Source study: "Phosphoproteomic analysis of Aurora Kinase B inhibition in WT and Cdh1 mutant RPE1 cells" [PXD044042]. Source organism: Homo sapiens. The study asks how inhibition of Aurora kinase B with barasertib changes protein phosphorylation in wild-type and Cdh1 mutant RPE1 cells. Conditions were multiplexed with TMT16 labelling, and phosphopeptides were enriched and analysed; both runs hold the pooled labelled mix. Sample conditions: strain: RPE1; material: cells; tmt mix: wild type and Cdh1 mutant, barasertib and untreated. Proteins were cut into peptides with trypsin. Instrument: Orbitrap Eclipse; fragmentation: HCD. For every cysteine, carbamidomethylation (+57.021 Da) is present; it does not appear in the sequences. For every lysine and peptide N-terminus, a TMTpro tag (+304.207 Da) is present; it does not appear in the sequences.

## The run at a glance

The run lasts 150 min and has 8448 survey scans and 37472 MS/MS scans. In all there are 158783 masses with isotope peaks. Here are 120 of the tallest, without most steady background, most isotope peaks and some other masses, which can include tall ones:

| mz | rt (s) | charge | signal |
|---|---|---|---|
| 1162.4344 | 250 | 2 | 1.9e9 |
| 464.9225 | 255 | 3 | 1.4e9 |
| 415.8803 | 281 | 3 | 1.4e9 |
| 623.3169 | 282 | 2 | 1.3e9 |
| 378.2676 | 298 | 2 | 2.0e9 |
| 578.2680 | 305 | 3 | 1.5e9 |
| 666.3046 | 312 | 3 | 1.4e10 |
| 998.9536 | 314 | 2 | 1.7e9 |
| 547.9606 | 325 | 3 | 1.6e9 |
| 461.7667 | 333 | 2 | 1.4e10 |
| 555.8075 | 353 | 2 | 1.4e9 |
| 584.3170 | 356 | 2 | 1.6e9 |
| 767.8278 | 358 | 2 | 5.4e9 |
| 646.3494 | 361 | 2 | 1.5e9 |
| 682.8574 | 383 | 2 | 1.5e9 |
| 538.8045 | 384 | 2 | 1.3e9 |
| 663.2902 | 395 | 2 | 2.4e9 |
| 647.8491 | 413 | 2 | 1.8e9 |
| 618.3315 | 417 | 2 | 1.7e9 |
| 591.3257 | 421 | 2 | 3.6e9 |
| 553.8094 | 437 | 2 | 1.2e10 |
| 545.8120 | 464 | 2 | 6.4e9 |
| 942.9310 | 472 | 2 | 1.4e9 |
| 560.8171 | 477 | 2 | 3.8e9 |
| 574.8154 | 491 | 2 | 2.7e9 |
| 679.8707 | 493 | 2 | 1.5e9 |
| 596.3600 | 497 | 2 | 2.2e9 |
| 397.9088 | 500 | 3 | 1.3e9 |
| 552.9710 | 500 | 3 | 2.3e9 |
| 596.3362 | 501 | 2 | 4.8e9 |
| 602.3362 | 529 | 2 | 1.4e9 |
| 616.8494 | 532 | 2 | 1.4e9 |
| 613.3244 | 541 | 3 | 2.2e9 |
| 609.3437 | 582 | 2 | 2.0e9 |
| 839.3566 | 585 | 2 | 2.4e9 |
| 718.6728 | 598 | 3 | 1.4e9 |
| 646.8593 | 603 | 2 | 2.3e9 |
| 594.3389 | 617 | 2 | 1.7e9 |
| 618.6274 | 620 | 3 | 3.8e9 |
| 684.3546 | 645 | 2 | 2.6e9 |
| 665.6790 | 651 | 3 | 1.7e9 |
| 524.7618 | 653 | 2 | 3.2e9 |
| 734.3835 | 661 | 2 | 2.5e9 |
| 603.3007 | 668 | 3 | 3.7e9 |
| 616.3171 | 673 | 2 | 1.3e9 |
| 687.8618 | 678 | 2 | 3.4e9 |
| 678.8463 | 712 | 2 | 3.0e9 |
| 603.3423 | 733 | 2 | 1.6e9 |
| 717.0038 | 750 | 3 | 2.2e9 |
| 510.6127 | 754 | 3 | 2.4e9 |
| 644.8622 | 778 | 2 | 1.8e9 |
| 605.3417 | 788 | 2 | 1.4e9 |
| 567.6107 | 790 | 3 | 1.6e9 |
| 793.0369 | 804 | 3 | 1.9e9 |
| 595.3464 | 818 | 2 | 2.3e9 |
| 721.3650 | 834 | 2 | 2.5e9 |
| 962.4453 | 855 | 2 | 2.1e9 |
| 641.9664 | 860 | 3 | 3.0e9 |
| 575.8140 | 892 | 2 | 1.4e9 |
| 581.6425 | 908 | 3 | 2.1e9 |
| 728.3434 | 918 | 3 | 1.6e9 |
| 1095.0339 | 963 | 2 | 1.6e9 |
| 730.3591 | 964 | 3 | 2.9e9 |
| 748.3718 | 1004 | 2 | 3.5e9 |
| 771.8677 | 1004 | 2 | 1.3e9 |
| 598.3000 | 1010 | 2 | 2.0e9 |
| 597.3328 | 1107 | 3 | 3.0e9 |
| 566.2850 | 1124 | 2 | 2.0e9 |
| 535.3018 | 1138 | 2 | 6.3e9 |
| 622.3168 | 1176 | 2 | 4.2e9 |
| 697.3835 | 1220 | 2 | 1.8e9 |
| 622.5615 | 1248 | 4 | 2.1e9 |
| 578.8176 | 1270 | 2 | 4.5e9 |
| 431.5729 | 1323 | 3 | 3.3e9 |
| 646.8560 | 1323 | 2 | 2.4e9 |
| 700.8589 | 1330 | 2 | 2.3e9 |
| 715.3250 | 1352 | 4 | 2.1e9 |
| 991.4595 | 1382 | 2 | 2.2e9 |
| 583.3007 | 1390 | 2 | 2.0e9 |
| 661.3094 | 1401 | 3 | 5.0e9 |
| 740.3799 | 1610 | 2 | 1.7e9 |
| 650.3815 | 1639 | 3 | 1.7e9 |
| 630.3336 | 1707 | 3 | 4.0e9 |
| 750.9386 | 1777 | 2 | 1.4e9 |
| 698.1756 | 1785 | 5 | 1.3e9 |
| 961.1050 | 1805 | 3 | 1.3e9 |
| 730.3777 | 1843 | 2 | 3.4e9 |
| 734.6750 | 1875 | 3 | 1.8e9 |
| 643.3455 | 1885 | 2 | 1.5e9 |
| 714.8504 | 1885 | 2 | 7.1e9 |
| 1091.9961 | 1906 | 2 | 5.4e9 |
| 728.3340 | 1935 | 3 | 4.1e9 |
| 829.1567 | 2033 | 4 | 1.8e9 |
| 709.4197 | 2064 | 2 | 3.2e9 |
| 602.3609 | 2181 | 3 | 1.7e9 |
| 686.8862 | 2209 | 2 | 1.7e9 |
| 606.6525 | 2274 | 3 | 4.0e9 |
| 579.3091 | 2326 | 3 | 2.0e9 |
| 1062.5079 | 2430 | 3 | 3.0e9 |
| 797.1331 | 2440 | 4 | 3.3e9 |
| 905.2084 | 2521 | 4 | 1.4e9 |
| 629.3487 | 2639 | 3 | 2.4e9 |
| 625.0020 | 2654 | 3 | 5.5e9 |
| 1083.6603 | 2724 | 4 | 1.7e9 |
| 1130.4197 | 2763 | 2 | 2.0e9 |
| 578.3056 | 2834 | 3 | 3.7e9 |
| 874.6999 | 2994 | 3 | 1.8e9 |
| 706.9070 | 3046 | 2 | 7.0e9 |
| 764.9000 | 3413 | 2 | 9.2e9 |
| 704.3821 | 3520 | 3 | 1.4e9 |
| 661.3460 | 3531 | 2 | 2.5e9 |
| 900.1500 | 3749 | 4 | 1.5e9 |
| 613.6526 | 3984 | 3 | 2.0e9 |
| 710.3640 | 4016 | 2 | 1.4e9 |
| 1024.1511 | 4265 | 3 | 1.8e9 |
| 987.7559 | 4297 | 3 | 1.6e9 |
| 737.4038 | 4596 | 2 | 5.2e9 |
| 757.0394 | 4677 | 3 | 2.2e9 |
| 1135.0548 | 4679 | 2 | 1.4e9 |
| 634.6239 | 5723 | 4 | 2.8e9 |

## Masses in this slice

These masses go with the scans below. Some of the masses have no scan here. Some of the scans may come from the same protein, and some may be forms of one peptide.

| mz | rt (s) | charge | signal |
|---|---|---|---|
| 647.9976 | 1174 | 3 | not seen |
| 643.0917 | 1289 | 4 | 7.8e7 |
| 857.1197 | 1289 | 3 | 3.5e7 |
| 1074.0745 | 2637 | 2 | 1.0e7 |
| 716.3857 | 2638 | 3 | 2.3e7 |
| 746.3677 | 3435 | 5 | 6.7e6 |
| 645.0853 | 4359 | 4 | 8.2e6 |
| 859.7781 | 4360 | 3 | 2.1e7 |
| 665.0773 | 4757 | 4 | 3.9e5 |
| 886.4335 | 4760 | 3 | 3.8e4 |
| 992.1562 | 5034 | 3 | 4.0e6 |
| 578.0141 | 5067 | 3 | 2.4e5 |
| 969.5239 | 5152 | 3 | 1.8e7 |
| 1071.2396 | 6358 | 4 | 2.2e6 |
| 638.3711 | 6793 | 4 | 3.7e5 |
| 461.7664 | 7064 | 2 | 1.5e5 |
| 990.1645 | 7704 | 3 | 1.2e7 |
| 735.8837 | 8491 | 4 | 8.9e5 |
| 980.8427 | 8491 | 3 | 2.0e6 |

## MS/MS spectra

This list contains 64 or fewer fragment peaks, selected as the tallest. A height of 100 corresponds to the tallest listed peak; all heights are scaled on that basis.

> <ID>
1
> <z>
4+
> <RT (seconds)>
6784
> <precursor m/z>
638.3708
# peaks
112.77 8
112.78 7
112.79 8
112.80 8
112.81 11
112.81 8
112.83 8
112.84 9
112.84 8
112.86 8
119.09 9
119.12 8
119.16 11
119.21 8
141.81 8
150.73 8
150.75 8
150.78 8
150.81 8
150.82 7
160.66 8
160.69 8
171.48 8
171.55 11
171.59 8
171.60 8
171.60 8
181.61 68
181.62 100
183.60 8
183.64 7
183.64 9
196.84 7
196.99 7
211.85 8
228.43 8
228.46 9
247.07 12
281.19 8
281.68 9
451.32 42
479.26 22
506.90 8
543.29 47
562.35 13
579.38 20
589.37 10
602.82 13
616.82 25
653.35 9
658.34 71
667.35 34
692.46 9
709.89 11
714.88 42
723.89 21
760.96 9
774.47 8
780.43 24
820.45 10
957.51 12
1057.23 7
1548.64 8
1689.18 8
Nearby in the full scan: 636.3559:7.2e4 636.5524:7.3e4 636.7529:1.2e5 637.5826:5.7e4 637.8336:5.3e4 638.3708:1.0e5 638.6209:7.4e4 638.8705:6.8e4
Annotated peaks:
451.32	y1+
579.38	y2+
692.46	y3+
820.45	b4+
957.51	b5+
479.26	b5++
543.29	b6++
616.82	b7++
667.35	b8++
723.89	b9++
780.43	b10++
562.35	y2-NH3+
281.68	y2-NH3++
658.34	b8-H2O++
714.88	b9-H2O++
Candidate sequences:
  LLCEHQFTIIVAELQK | very strong

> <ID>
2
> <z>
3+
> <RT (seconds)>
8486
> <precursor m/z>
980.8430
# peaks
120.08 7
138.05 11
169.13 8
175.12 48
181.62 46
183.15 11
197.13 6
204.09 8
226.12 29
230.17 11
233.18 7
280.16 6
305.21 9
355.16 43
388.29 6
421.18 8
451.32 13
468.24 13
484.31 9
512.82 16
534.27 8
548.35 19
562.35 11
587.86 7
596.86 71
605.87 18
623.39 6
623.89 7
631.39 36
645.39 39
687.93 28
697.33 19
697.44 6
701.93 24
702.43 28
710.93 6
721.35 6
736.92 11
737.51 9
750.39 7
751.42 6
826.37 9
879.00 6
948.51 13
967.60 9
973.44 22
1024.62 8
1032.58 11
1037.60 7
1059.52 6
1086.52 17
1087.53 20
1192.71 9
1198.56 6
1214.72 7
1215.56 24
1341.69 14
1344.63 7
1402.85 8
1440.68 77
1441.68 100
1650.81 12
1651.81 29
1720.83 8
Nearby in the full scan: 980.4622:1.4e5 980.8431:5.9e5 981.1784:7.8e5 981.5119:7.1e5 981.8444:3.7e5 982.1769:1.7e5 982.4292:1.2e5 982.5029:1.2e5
Annotated peaks:
175.12	y1+
421.18	y3+
534.27	y4+
697.33	y5+
826.37	y6+
973.44	y7+
1086.52	y8+
1215.56	y9+
1440.68	y11+
1650.81	y13+
737.51	b1+
967.60	b3+
484.31	b3++
1024.62	b4+
512.82	b4++
562.35	b5++
1192.71	b6-H3PO4+
596.86	b6-H3PO4++
645.39	b7-H3PO4++
1402.85	b8-H3PO4+
701.93	b8-H3PO4++
879.00	b11-H3PO4++
226.12	internal PQ
355.16	internal PQE
468.24	internal IPQE
120.08	imm(F)
305.21	intact tag
702.43	b8-H3PO4++ iso1
1087.53	y8+ iso1
1441.68	y11+ iso1
Candidate sequences:
  KTEGVS(+79.97)PIPQEIFEYLMDR | very strong

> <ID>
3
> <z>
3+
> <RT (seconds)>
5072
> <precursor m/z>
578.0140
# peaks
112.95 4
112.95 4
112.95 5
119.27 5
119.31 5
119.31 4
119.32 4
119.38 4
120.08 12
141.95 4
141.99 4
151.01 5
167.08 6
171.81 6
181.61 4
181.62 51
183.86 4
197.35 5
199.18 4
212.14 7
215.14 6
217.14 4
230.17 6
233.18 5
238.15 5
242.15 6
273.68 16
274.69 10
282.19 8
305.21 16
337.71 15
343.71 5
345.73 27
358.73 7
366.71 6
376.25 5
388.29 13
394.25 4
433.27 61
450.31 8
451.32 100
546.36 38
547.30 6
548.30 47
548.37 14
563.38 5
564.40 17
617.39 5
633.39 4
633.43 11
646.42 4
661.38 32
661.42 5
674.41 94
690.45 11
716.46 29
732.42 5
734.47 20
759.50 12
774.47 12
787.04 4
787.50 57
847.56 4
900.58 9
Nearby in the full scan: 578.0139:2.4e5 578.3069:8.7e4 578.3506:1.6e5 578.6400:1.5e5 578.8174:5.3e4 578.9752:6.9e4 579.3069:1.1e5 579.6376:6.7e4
Annotated peaks:
451.32	y1+
564.40	y2+
433.27	b1+
546.36	b2+
674.41	b3+
787.50	b4+
900.58	b5+
633.43	y3-H3PO4+
734.47	y4-H3PO4+
847.56	y5-H3PO4+
646.42	a3+
759.50	a4+
215.14	internal IT
242.15	internal LQ
305.21	intact tag
Candidate sequences:
  QLQLITS(+79.97)LK | moderate
  QLQLIT(+79.97)SLK | very weak
The doubt is over which residue is modified.

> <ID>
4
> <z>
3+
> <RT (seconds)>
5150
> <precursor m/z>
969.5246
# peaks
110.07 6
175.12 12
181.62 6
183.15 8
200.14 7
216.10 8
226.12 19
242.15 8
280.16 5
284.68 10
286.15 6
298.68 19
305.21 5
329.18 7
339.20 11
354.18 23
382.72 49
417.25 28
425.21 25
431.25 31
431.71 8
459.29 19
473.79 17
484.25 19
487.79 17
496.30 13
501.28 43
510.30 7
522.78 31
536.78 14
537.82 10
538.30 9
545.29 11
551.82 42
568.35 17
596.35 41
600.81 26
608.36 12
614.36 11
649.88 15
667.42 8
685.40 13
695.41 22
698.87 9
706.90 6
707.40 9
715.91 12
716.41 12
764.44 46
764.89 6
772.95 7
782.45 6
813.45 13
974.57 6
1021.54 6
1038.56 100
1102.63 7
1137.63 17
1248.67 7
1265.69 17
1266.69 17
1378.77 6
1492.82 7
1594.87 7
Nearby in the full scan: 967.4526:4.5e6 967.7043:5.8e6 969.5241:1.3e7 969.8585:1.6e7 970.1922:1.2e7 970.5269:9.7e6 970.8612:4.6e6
Annotated peaks:
175.12	y1+
501.28	y4+
614.36	y5+
685.40	y6+
813.45	y7+
1038.56	y9+
1137.63	y10+
1265.69	y11+
1378.77	y12+
1492.82	y13+
459.29	b2+
596.35	b3+
298.68	b3++
695.41	b4+
431.71	b5++
536.78	b7++
600.81	b8++
764.89	b11++
286.15	y2-NH3+
484.25	y4-NH3+
1021.54	y9-NH3+
1248.67	y11-NH3+
339.20	b4-H2O++
764.44	b5-H3PO4+
382.72	b5-H3PO4++
431.25	b6-H3PO4++
487.79	b7-H3PO4++
1102.63	b8-H3PO4+
551.82	b8-H3PO4++
608.36	b9-H3PO4++
698.87	b10-H2O++
715.91	b11-H3PO4++
568.35	a3+
667.42	a4+
216.10	internal TN
226.12	internal PQ
242.15	internal LQ
329.18	internal LTN
354.18	internal PQQ
425.21	internal PQQA
538.30	internal PQQAL
110.07	imm(H)
305.21	intact tag
716.41	b11-H3PO4++ iso1
1266.69	y11+ iso1
Candidate sequences:
  PGHVS(+79.97)PLQLTNIQVPQQALPTQR | very strong

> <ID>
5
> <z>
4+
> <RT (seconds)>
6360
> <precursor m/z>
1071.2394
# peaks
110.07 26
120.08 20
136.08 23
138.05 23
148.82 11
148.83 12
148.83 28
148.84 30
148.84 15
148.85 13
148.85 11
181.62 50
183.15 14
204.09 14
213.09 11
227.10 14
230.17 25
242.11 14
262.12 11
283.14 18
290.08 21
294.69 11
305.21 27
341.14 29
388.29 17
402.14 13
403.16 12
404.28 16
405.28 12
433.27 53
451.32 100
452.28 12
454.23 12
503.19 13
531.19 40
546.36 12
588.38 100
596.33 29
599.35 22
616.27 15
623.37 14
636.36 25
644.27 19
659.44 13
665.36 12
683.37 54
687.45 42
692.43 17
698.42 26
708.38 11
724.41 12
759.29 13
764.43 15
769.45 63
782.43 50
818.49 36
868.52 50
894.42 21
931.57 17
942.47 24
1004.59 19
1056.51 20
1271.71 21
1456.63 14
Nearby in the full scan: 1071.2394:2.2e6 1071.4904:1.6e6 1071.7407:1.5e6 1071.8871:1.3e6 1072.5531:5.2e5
Annotated peaks:
451.32	y1+
588.38	y2+
294.69	y2++
687.45	y3+
818.49	y4+
931.57	y5+
1271.71	y8+
636.36	y8++
708.38	y10++
433.27	b1+
596.33	b2+
683.37	b3+
782.43	b4+
942.47	b5+
1056.51	b6+
665.36	b3-H2O+
764.43	b4-H2O+
1456.63	b10-H3PO4+
405.28	a1+
213.09	internal PD
242.11	internal PGS
262.12	internal FN
290.08	internal CE
341.14	internal PDQ
402.14	internal PGSC
403.16	internal CEI
454.23	internal PDQL
531.19	internal PGSCE
644.27	internal PGSCEI
110.07	imm(H)
120.08	imm(F)
136.08	imm(Y)
305.21	intact tag
Candidate sequences:
  QYSVCNSEDS(+79.97)PGSCEILYFNMGSPDQLMVHK with an M+1 precursor | moderate
  QYSVCNS(+79.97)EDSPGSCEILYFNMGSPDQLMVHK with an M+1 precursor | very weak
The doubt is over which residue is modified.

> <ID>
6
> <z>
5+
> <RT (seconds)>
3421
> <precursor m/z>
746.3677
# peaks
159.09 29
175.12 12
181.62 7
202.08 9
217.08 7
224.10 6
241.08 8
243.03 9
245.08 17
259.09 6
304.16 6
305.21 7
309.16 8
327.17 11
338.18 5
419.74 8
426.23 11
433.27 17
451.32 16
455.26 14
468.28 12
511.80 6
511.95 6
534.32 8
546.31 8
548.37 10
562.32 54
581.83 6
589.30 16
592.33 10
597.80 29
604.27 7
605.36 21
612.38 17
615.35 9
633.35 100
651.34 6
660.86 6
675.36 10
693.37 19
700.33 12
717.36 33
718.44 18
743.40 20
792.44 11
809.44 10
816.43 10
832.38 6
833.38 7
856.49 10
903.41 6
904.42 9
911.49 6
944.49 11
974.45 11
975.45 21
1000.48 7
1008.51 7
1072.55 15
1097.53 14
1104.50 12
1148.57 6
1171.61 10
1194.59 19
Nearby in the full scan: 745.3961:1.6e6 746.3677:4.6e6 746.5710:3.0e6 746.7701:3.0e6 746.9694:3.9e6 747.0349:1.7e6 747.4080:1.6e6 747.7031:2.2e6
Annotated peaks:
175.12	y1+
589.30	y5+
717.36	y6+
816.43	y7+
944.49	y8+
1072.55	y9+
1171.61	y10+
592.33	b3+
693.37	b4+
792.44	b5+
1008.51	b7+
700.33	y6-NH3+
675.36	b4-H2O+
1148.57	b9-H3PO4+
309.16	internal PTQ-H2O
327.17	internal PTQ
426.23	internal VPTQ
455.26	internal QVVQ
305.21	intact tag
Candidate sequences:
  ASETVSEAS(+79.97)PGSTASQTGVPTQVVQQVQGTQQR | moderate

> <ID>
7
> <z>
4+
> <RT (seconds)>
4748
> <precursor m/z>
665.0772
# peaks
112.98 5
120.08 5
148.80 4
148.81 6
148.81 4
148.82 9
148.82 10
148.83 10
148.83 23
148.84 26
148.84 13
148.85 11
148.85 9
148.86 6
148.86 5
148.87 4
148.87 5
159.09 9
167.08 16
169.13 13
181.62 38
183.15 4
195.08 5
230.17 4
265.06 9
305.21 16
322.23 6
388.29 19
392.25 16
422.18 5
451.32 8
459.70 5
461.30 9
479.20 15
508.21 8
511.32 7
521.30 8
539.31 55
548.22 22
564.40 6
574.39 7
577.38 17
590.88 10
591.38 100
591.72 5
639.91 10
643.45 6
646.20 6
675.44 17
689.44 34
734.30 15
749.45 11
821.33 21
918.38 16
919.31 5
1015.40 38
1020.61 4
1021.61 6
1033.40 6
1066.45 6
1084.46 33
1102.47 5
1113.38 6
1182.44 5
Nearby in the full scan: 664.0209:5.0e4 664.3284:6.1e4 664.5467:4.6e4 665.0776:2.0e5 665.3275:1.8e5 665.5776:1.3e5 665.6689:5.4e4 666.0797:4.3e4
Annotated peaks:
422.18	y3+
479.20	y4+
646.20	y5+
919.31	y7+
392.25	b1+
539.31	b2+
749.45	b4+
591.38	b5++
639.91	b6++
689.44	b7++
548.22	y5-H3PO4+
734.30	y6-H3PO4+
821.33	y7-H3PO4+
918.38	y8-H3PO4+
459.70	y8-H3PO4++
1182.44	y10-H3PO4+
591.72	y10-H3PO4++
521.30	b2-H2O+
511.32	a2+
265.06	internal PS(+79.97)
643.45	internal PIK
120.08	imm(F)
159.09	imm(W)
305.21	intact tag
Candidate sequences:
  SFPIKPVPS(+79.97)PSWS(+79.97)GSCR | very strong

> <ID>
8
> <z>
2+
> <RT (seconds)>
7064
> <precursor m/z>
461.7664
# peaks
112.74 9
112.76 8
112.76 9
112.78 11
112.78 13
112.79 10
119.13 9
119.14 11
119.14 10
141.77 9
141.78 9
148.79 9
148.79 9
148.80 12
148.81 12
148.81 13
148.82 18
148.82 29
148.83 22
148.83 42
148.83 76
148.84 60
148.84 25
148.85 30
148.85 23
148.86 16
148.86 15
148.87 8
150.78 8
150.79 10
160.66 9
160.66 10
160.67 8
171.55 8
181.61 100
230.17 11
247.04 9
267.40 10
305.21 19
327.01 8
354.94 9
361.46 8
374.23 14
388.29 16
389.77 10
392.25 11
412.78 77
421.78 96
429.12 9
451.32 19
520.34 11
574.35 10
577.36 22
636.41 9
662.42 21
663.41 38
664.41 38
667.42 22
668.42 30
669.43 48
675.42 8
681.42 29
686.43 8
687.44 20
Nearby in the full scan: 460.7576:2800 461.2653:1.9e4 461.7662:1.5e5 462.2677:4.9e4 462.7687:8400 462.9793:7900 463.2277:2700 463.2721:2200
Annotated peaks: nothing assigned
Candidate sequences: no confident match

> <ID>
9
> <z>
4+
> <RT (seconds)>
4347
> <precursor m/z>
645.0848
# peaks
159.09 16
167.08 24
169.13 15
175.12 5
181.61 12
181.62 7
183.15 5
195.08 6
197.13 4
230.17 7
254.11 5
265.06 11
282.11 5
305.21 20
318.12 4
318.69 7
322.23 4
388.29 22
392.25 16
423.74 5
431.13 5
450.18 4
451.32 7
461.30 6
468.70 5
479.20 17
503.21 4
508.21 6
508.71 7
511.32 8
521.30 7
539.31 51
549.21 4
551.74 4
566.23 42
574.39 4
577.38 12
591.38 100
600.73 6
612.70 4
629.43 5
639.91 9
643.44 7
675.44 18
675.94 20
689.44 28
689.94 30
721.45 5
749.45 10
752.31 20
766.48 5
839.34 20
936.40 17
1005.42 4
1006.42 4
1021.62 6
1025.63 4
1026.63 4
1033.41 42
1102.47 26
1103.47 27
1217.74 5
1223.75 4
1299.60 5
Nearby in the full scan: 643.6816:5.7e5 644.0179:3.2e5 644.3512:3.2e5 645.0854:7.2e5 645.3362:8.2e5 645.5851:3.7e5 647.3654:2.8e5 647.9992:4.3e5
Relative to scan 7, the neutral mass is about 79.97 Da lighter. The peaks in common include scan 7's b1+, b2+, b4+, b5++, b6++, b7++ and y4+. Moved by the same mass: scan 7's y5+ to 566.23, y7+ to 839.34.
Annotated peaks:
175.12	y1+
479.20	y4+
566.23	y5+
752.31	y6+
839.34	y7+
936.40	y8+
468.70	y8++
600.73	y10++
392.25	b1+
539.31	b2+
749.45	b4+
591.38	b5++
639.91	b6++
689.44	b7++
318.12	y2-NH3+
549.21	y5-NH3+
1005.42	y9-H3PO4+
503.21	y9-H3PO4++
1102.47	y10-H3PO4+
551.74	y10-H3PO4++
521.30	b2-H2O+
511.32	a2+
721.45	a4+
169.13	internal PV-CO
197.13	internal PV
265.06	internal PS(+79.97)
629.43	internal KPV
643.44	internal PIK
159.09	imm(W)
305.21	intact tag
689.94	b7++ iso1
1006.42	y9-H3PO4+ iso1
1103.47	y10-H3PO4+ iso1
Candidate sequences:
  SFPIKPVPS(+79.97)PSWSGSCR | very strong

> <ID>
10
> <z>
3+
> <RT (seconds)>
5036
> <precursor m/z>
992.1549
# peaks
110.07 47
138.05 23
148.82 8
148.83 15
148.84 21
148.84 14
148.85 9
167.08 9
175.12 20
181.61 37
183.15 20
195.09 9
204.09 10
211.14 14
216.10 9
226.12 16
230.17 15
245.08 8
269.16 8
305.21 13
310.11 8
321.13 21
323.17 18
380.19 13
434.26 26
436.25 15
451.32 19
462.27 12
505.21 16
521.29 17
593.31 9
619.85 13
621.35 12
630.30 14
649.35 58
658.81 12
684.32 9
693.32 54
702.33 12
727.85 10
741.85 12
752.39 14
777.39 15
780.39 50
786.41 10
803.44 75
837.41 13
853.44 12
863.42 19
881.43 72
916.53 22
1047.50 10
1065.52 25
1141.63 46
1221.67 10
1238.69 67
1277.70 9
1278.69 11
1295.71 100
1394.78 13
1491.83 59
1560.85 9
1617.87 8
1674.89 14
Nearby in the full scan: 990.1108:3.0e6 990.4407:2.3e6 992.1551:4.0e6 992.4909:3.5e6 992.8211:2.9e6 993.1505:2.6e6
Annotated peaks:
175.12	y1+
462.27	y4+
593.31	y5+
803.44	y7+
916.53	y8+
1141.63	y10+
1238.69	y11+
619.85	y11++
1295.71	y12+
1394.78	y13+
1491.83	y14+
1047.50	y20++
434.26	b1+
521.29	b2+
649.35	b3+
780.39	b4+
881.43	b5+
1065.52	b7+
630.30	b9++
658.81	b10++
786.41	y7-NH3+
1221.67	y11-NH3+
1277.70	y12-H2O+
1278.69	y12-NH3+
1560.85	y15-H3PO4+
1617.87	y16-H3PO4+
1674.89	y17-H3PO4+
863.42	b5-H2O+
693.32	b11-H3PO4++
741.85	b12-H3PO4++
621.35	a3+
752.39	a4+
853.44	a5+
183.15	internal LP-CO
195.09	internal HG
211.14	internal LP
216.10	internal SQ
226.12	internal PQ
323.17	internal PPQ
380.19	internal GPPQ
436.25	internal PPQL
110.07	imm(H)
305.21	intact tag
Candidate sequences:
  ESQMTPSHGGS(+79.97)PVGPPQLPIMSSLR | very strong

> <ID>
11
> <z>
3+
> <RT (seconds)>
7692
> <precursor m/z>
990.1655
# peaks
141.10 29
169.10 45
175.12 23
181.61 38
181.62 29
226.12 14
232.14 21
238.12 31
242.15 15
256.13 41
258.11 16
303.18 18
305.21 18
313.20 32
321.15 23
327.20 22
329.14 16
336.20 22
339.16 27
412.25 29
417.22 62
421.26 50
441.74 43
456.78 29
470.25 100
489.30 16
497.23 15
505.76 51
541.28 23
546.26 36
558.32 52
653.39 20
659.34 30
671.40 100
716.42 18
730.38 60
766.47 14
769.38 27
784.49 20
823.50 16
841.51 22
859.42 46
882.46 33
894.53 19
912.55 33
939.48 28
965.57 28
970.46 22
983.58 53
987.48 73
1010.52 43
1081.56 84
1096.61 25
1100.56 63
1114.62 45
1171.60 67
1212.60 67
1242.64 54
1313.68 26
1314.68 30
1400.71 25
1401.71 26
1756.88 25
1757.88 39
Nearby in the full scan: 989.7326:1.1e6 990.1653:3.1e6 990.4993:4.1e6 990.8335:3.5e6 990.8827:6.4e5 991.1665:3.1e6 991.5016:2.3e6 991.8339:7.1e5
Annotated peaks:
175.12	y1+
232.14	y2+
303.18	y3+
417.22	y4+
546.26	y5+
659.34	y6+
730.38	y7+
859.42	y8+
987.48	y9+
1100.56	y10+
1171.60	y11+
1242.64	y12+
1313.68	y13+
1400.71	y14+
1756.88	y18+
489.30	b2+
769.38	b4+
882.46	b5+
939.48	b6+
1010.52	b7+
1081.56	b8+
1212.60	b9+
970.46	y9-NH3+
558.32	b3-H3PO4+
671.40	b4-H3PO4+
784.49	b5-H3PO4+
841.51	b6-H3PO4+
912.55	b7-H3PO4+
983.58	b8-H3PO4+
1114.62	b9-H3PO4+
141.10	internal PA-CO
169.10	internal PA
238.12	internal PAS-H2O
242.15	internal LQ
256.13	internal PAS
258.11	internal QE
327.20	internal AAAL
329.14	internal QEA
305.21	intact tag
1314.68	y13+ iso1
1401.71	y14+ iso1
1757.88	y18+ iso1
Candidate sequences:
  PSS(+79.97)LLGAAMPASTSAAALQEALENAGR | strong
  PS(+79.97)SLLGAAMPASTSAAALQEALENAGR | very weak
The doubt is over which residue is modified.

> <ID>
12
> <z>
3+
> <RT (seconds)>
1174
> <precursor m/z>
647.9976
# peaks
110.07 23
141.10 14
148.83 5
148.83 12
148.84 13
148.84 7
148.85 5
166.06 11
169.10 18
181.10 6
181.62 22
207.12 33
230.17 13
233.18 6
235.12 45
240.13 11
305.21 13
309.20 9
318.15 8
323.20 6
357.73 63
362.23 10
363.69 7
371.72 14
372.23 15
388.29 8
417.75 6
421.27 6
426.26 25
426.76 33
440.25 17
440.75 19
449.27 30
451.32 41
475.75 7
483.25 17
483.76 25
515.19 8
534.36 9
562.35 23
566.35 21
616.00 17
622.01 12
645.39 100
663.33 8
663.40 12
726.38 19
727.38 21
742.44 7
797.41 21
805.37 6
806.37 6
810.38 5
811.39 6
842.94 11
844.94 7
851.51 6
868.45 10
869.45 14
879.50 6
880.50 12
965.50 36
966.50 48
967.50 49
Annotated peaks:
451.32	y1+
566.35	y2+
726.38	y3+
363.69	y3++
797.41	y4+
868.45	y5+
965.50	y6+
483.25	y6++
362.23	b1+
449.27	b2+
562.35	b3+
645.39	b4-H3PO4+
742.44	b5-H3PO4+
879.50	b6-H3PO4+
440.25	b6-H3PO4++
421.27	a2+
534.36	a3+
240.13	internal PAA
515.19	internal PAACD
110.07	imm(H)
305.21	intact tag
440.75	b6-H3PO4++ iso1
Candidate sequences:
  GSLT(+79.97)PHPAACDK | very strong

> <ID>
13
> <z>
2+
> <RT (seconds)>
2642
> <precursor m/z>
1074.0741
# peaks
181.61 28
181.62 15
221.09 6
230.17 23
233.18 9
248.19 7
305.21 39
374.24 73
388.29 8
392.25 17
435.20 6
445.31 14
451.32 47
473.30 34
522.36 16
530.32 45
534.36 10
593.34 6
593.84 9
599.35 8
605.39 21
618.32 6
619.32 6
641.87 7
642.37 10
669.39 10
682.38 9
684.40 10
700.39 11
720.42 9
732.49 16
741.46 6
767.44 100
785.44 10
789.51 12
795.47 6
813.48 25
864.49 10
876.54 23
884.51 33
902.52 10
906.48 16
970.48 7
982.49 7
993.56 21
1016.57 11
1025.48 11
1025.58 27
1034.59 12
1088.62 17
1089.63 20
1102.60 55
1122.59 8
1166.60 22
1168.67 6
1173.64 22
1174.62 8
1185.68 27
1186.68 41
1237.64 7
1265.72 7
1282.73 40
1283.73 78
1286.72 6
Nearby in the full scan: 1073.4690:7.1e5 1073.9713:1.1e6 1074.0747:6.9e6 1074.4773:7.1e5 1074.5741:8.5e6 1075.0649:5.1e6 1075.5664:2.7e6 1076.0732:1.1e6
Annotated peaks:
451.32	y1+
522.36	y2+
732.49	y4+
789.51	y5+
876.54	y6+
1088.62	y8+
1185.68	y9+
593.34	y9++
1282.73	y10+
641.87	y10++
473.30	b2+
530.32	b3+
684.40	b5+
767.44	b6-H3PO4+
864.49	b7-H3PO4+
445.31	a2+
305.21	intact tag
642.37	y10++ iso1
1089.63	y8+ iso1
Candidate sequences:
  PAGPGT(+79.97)PPPDSGPLAK | very strong

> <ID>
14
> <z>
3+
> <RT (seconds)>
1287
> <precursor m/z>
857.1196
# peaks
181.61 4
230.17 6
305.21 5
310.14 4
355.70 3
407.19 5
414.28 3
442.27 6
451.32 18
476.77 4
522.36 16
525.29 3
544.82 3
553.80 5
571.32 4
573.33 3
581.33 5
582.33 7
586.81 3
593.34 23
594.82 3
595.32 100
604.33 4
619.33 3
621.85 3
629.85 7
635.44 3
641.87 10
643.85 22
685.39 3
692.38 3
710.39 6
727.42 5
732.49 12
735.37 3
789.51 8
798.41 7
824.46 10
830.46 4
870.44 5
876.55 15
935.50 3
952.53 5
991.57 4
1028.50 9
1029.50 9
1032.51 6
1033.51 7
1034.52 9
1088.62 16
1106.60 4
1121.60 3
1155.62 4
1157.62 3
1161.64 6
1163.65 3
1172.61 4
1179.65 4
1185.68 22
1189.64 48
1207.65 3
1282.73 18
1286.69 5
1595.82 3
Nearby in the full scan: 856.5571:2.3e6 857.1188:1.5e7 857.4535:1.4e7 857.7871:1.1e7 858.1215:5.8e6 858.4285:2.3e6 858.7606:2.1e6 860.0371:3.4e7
Relative to scan 13, the neutral mass is about 422.20 Da heavier. The peaks in common include scan 13's y4+, y5+, y6+, y8+, y9+, y9++, y10+ and y10++. Moved by the same mass: scan 13's b3+ to 952.53 (b6+ here), b5+ to 1106.60 (b8+ here).
Annotated peaks:
451.32	y1+
522.36	y2+
635.44	y3+
732.49	y4+
789.51	y5+
876.55	y6+
991.57	y7+
1088.62	y8+
544.82	y8++
1185.68	y9+
593.34	y9++
1282.73	y10+
641.87	y10++
442.27	b1+
571.32	b2+
727.42	b3+
952.53	b6+
476.77	b6++
525.29	b7++
1106.60	b8+
553.80	b8++
710.39	b3-NH3+
355.70	b3-NH3++
935.50	b6-NH3+
1189.64	b9-H3PO4+
595.32	b9-H3PO4++
1286.69	b10-H3PO4+
643.85	b10-H3PO4++
692.38	b11-H3PO4++
1595.82	b13-H3PO4+
798.41	b13-H3PO4++
870.44	b15-H3PO4++
414.28	a1+
310.14	internal PPD
407.19	internal PPPD
305.21	intact tag
Candidate sequences:
  HERPAGPGT(+79.97)PPPDSGPLAK | very strong

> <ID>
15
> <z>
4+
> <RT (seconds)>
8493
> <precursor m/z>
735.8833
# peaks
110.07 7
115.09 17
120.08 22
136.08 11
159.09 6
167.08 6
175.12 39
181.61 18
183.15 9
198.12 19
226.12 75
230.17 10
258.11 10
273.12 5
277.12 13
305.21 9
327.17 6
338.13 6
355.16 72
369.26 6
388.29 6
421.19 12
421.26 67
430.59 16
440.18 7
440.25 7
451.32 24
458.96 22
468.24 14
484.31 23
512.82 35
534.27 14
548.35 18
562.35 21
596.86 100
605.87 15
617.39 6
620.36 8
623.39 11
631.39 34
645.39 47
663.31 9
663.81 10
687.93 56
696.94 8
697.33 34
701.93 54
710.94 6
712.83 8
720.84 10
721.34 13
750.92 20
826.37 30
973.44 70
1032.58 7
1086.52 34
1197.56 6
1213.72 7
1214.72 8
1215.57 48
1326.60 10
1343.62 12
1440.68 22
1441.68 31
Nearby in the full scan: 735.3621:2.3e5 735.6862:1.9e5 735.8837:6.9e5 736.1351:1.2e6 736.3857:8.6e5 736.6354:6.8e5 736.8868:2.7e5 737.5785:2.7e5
The same neutral mass as scan 2, in a different charge state and at about the same time. Shared peaks include scan 2's y3+, y4+, y5+, y6+, y7+, y8+, y9+ and y11+.
Annotated peaks:
175.12	y1+
421.19	y3+
534.27	y4+
697.33	y5+
826.37	y6+
973.44	y7+
1086.52	y8+
1215.57	y9+
1343.62	y10+
1440.68	y11+
720.84	y11++
369.26	b1++
484.31	b3++
512.82	b4++
562.35	b5++
750.92	b8++
273.12	y2-NH3+
1197.56	y9-H2O+
1326.60	y10-NH3+
663.31	y10-H2O++
596.86	b6-H3PO4++
645.39	b7-H3PO4++
701.93	b8-H3PO4++
198.12	internal PQ-CO
226.12	internal PQ
258.11	internal QE
277.12	internal FE
355.16	internal PQE
440.18	internal FEY
468.24	internal IPQE
120.08	imm(F)
136.08	imm(Y)
305.21	intact tag
663.81	y10-H2O++ iso1
721.34	y11++ iso1
1441.68	y11+ iso1
Candidate sequences:
  KTEGVS(+79.97)PIPQEIFEYLMDR | very strong

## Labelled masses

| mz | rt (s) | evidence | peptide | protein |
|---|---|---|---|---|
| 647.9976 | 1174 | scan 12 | GSLT(+79.97)PHPAACDK | BRPF1 |
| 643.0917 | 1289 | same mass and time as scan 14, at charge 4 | HERPAGPGT(+79.97)PPPDSGPLAK | EIF2AK4 |
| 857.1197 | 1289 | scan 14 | HERPAGPGT(+79.97)PPPDSGPLAK | EIF2AK4 |
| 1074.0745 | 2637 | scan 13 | PAGPGT(+79.97)PPPDSGPLAK | EIF2AK4 |
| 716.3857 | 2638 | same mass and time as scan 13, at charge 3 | PAGPGT(+79.97)PPPDSGPLAK | EIF2AK4 |
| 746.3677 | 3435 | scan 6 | ASETVSEAS(+79.97)PGSTASQTGVPTQVVQQVQGTQQR (uncertain) | RFX1, if the peptide is right |
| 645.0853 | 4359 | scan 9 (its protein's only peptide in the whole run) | SFPIKPVPS(+79.97)PSWSGSCR | SENP1 (rests on one peptide) |
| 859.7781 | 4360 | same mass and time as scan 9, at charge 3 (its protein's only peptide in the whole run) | SFPIKPVPS(+79.97)PSWSGSCR | SENP1 (rests on one peptide) |
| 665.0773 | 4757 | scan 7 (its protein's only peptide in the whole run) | SFPIKPVPS(+79.97)PSWS(+79.97)GSCR | SENP1 (rests on one peptide) |
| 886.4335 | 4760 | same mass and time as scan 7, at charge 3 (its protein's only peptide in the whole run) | SFPIKPVPS(+79.97)PSWS(+79.97)GSCR | SENP1 (rests on one peptide) |
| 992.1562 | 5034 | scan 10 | ESQMTPSHGGS(+79.97)PVGPPQLPIMSSLR | BRPF1 |
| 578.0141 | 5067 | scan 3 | QLQLITS(+79.97)LK (site uncertain) | SHTN1 |
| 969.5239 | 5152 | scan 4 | PGHVS(+79.97)PLQLTNIQVPQQALPTQR | RFX1 |
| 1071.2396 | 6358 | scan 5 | QYSVCNSEDS(+79.97)PGSCEILYFNMGSPDQLMVHK with an M+1 precursor (site uncertain) | EIF2AK4 |
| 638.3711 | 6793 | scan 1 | LLCEHQFTIIVAELQK | NUP155 |
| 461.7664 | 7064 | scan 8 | no label | - |
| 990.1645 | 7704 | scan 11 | PSS(+79.97)LLGAAMPASTSAAALQEALENAGR (site uncertain) | NUP155 |
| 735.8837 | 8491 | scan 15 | KTEGVS(+79.97)PIPQEIFEYLMDR | BRPF1 |
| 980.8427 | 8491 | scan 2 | KTEGVS(+79.97)PIPQEIFEYLMDR | BRPF1 |

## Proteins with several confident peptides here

- Scans 1 and 11: 2 peptides of Nuclear pore complex protein Nup155 (NUP155, O75694). These scans cover residues 2-28 and 797-812 of its 1391 residues.
- Scans 2, 10, 12 and 15: 3 peptides of Peregrin (BRPF1, P55201). These scans cover residues 233-251, 843-854 and 916-940 of its 1214 residues.
- Scans 5, 13 and 14: 3 peptides of eIF-2-alpha kinase GCN2 (EIF2AK4, Q9P2K8). These scans cover residues 252-282 and 659-677 of its 1649 residues.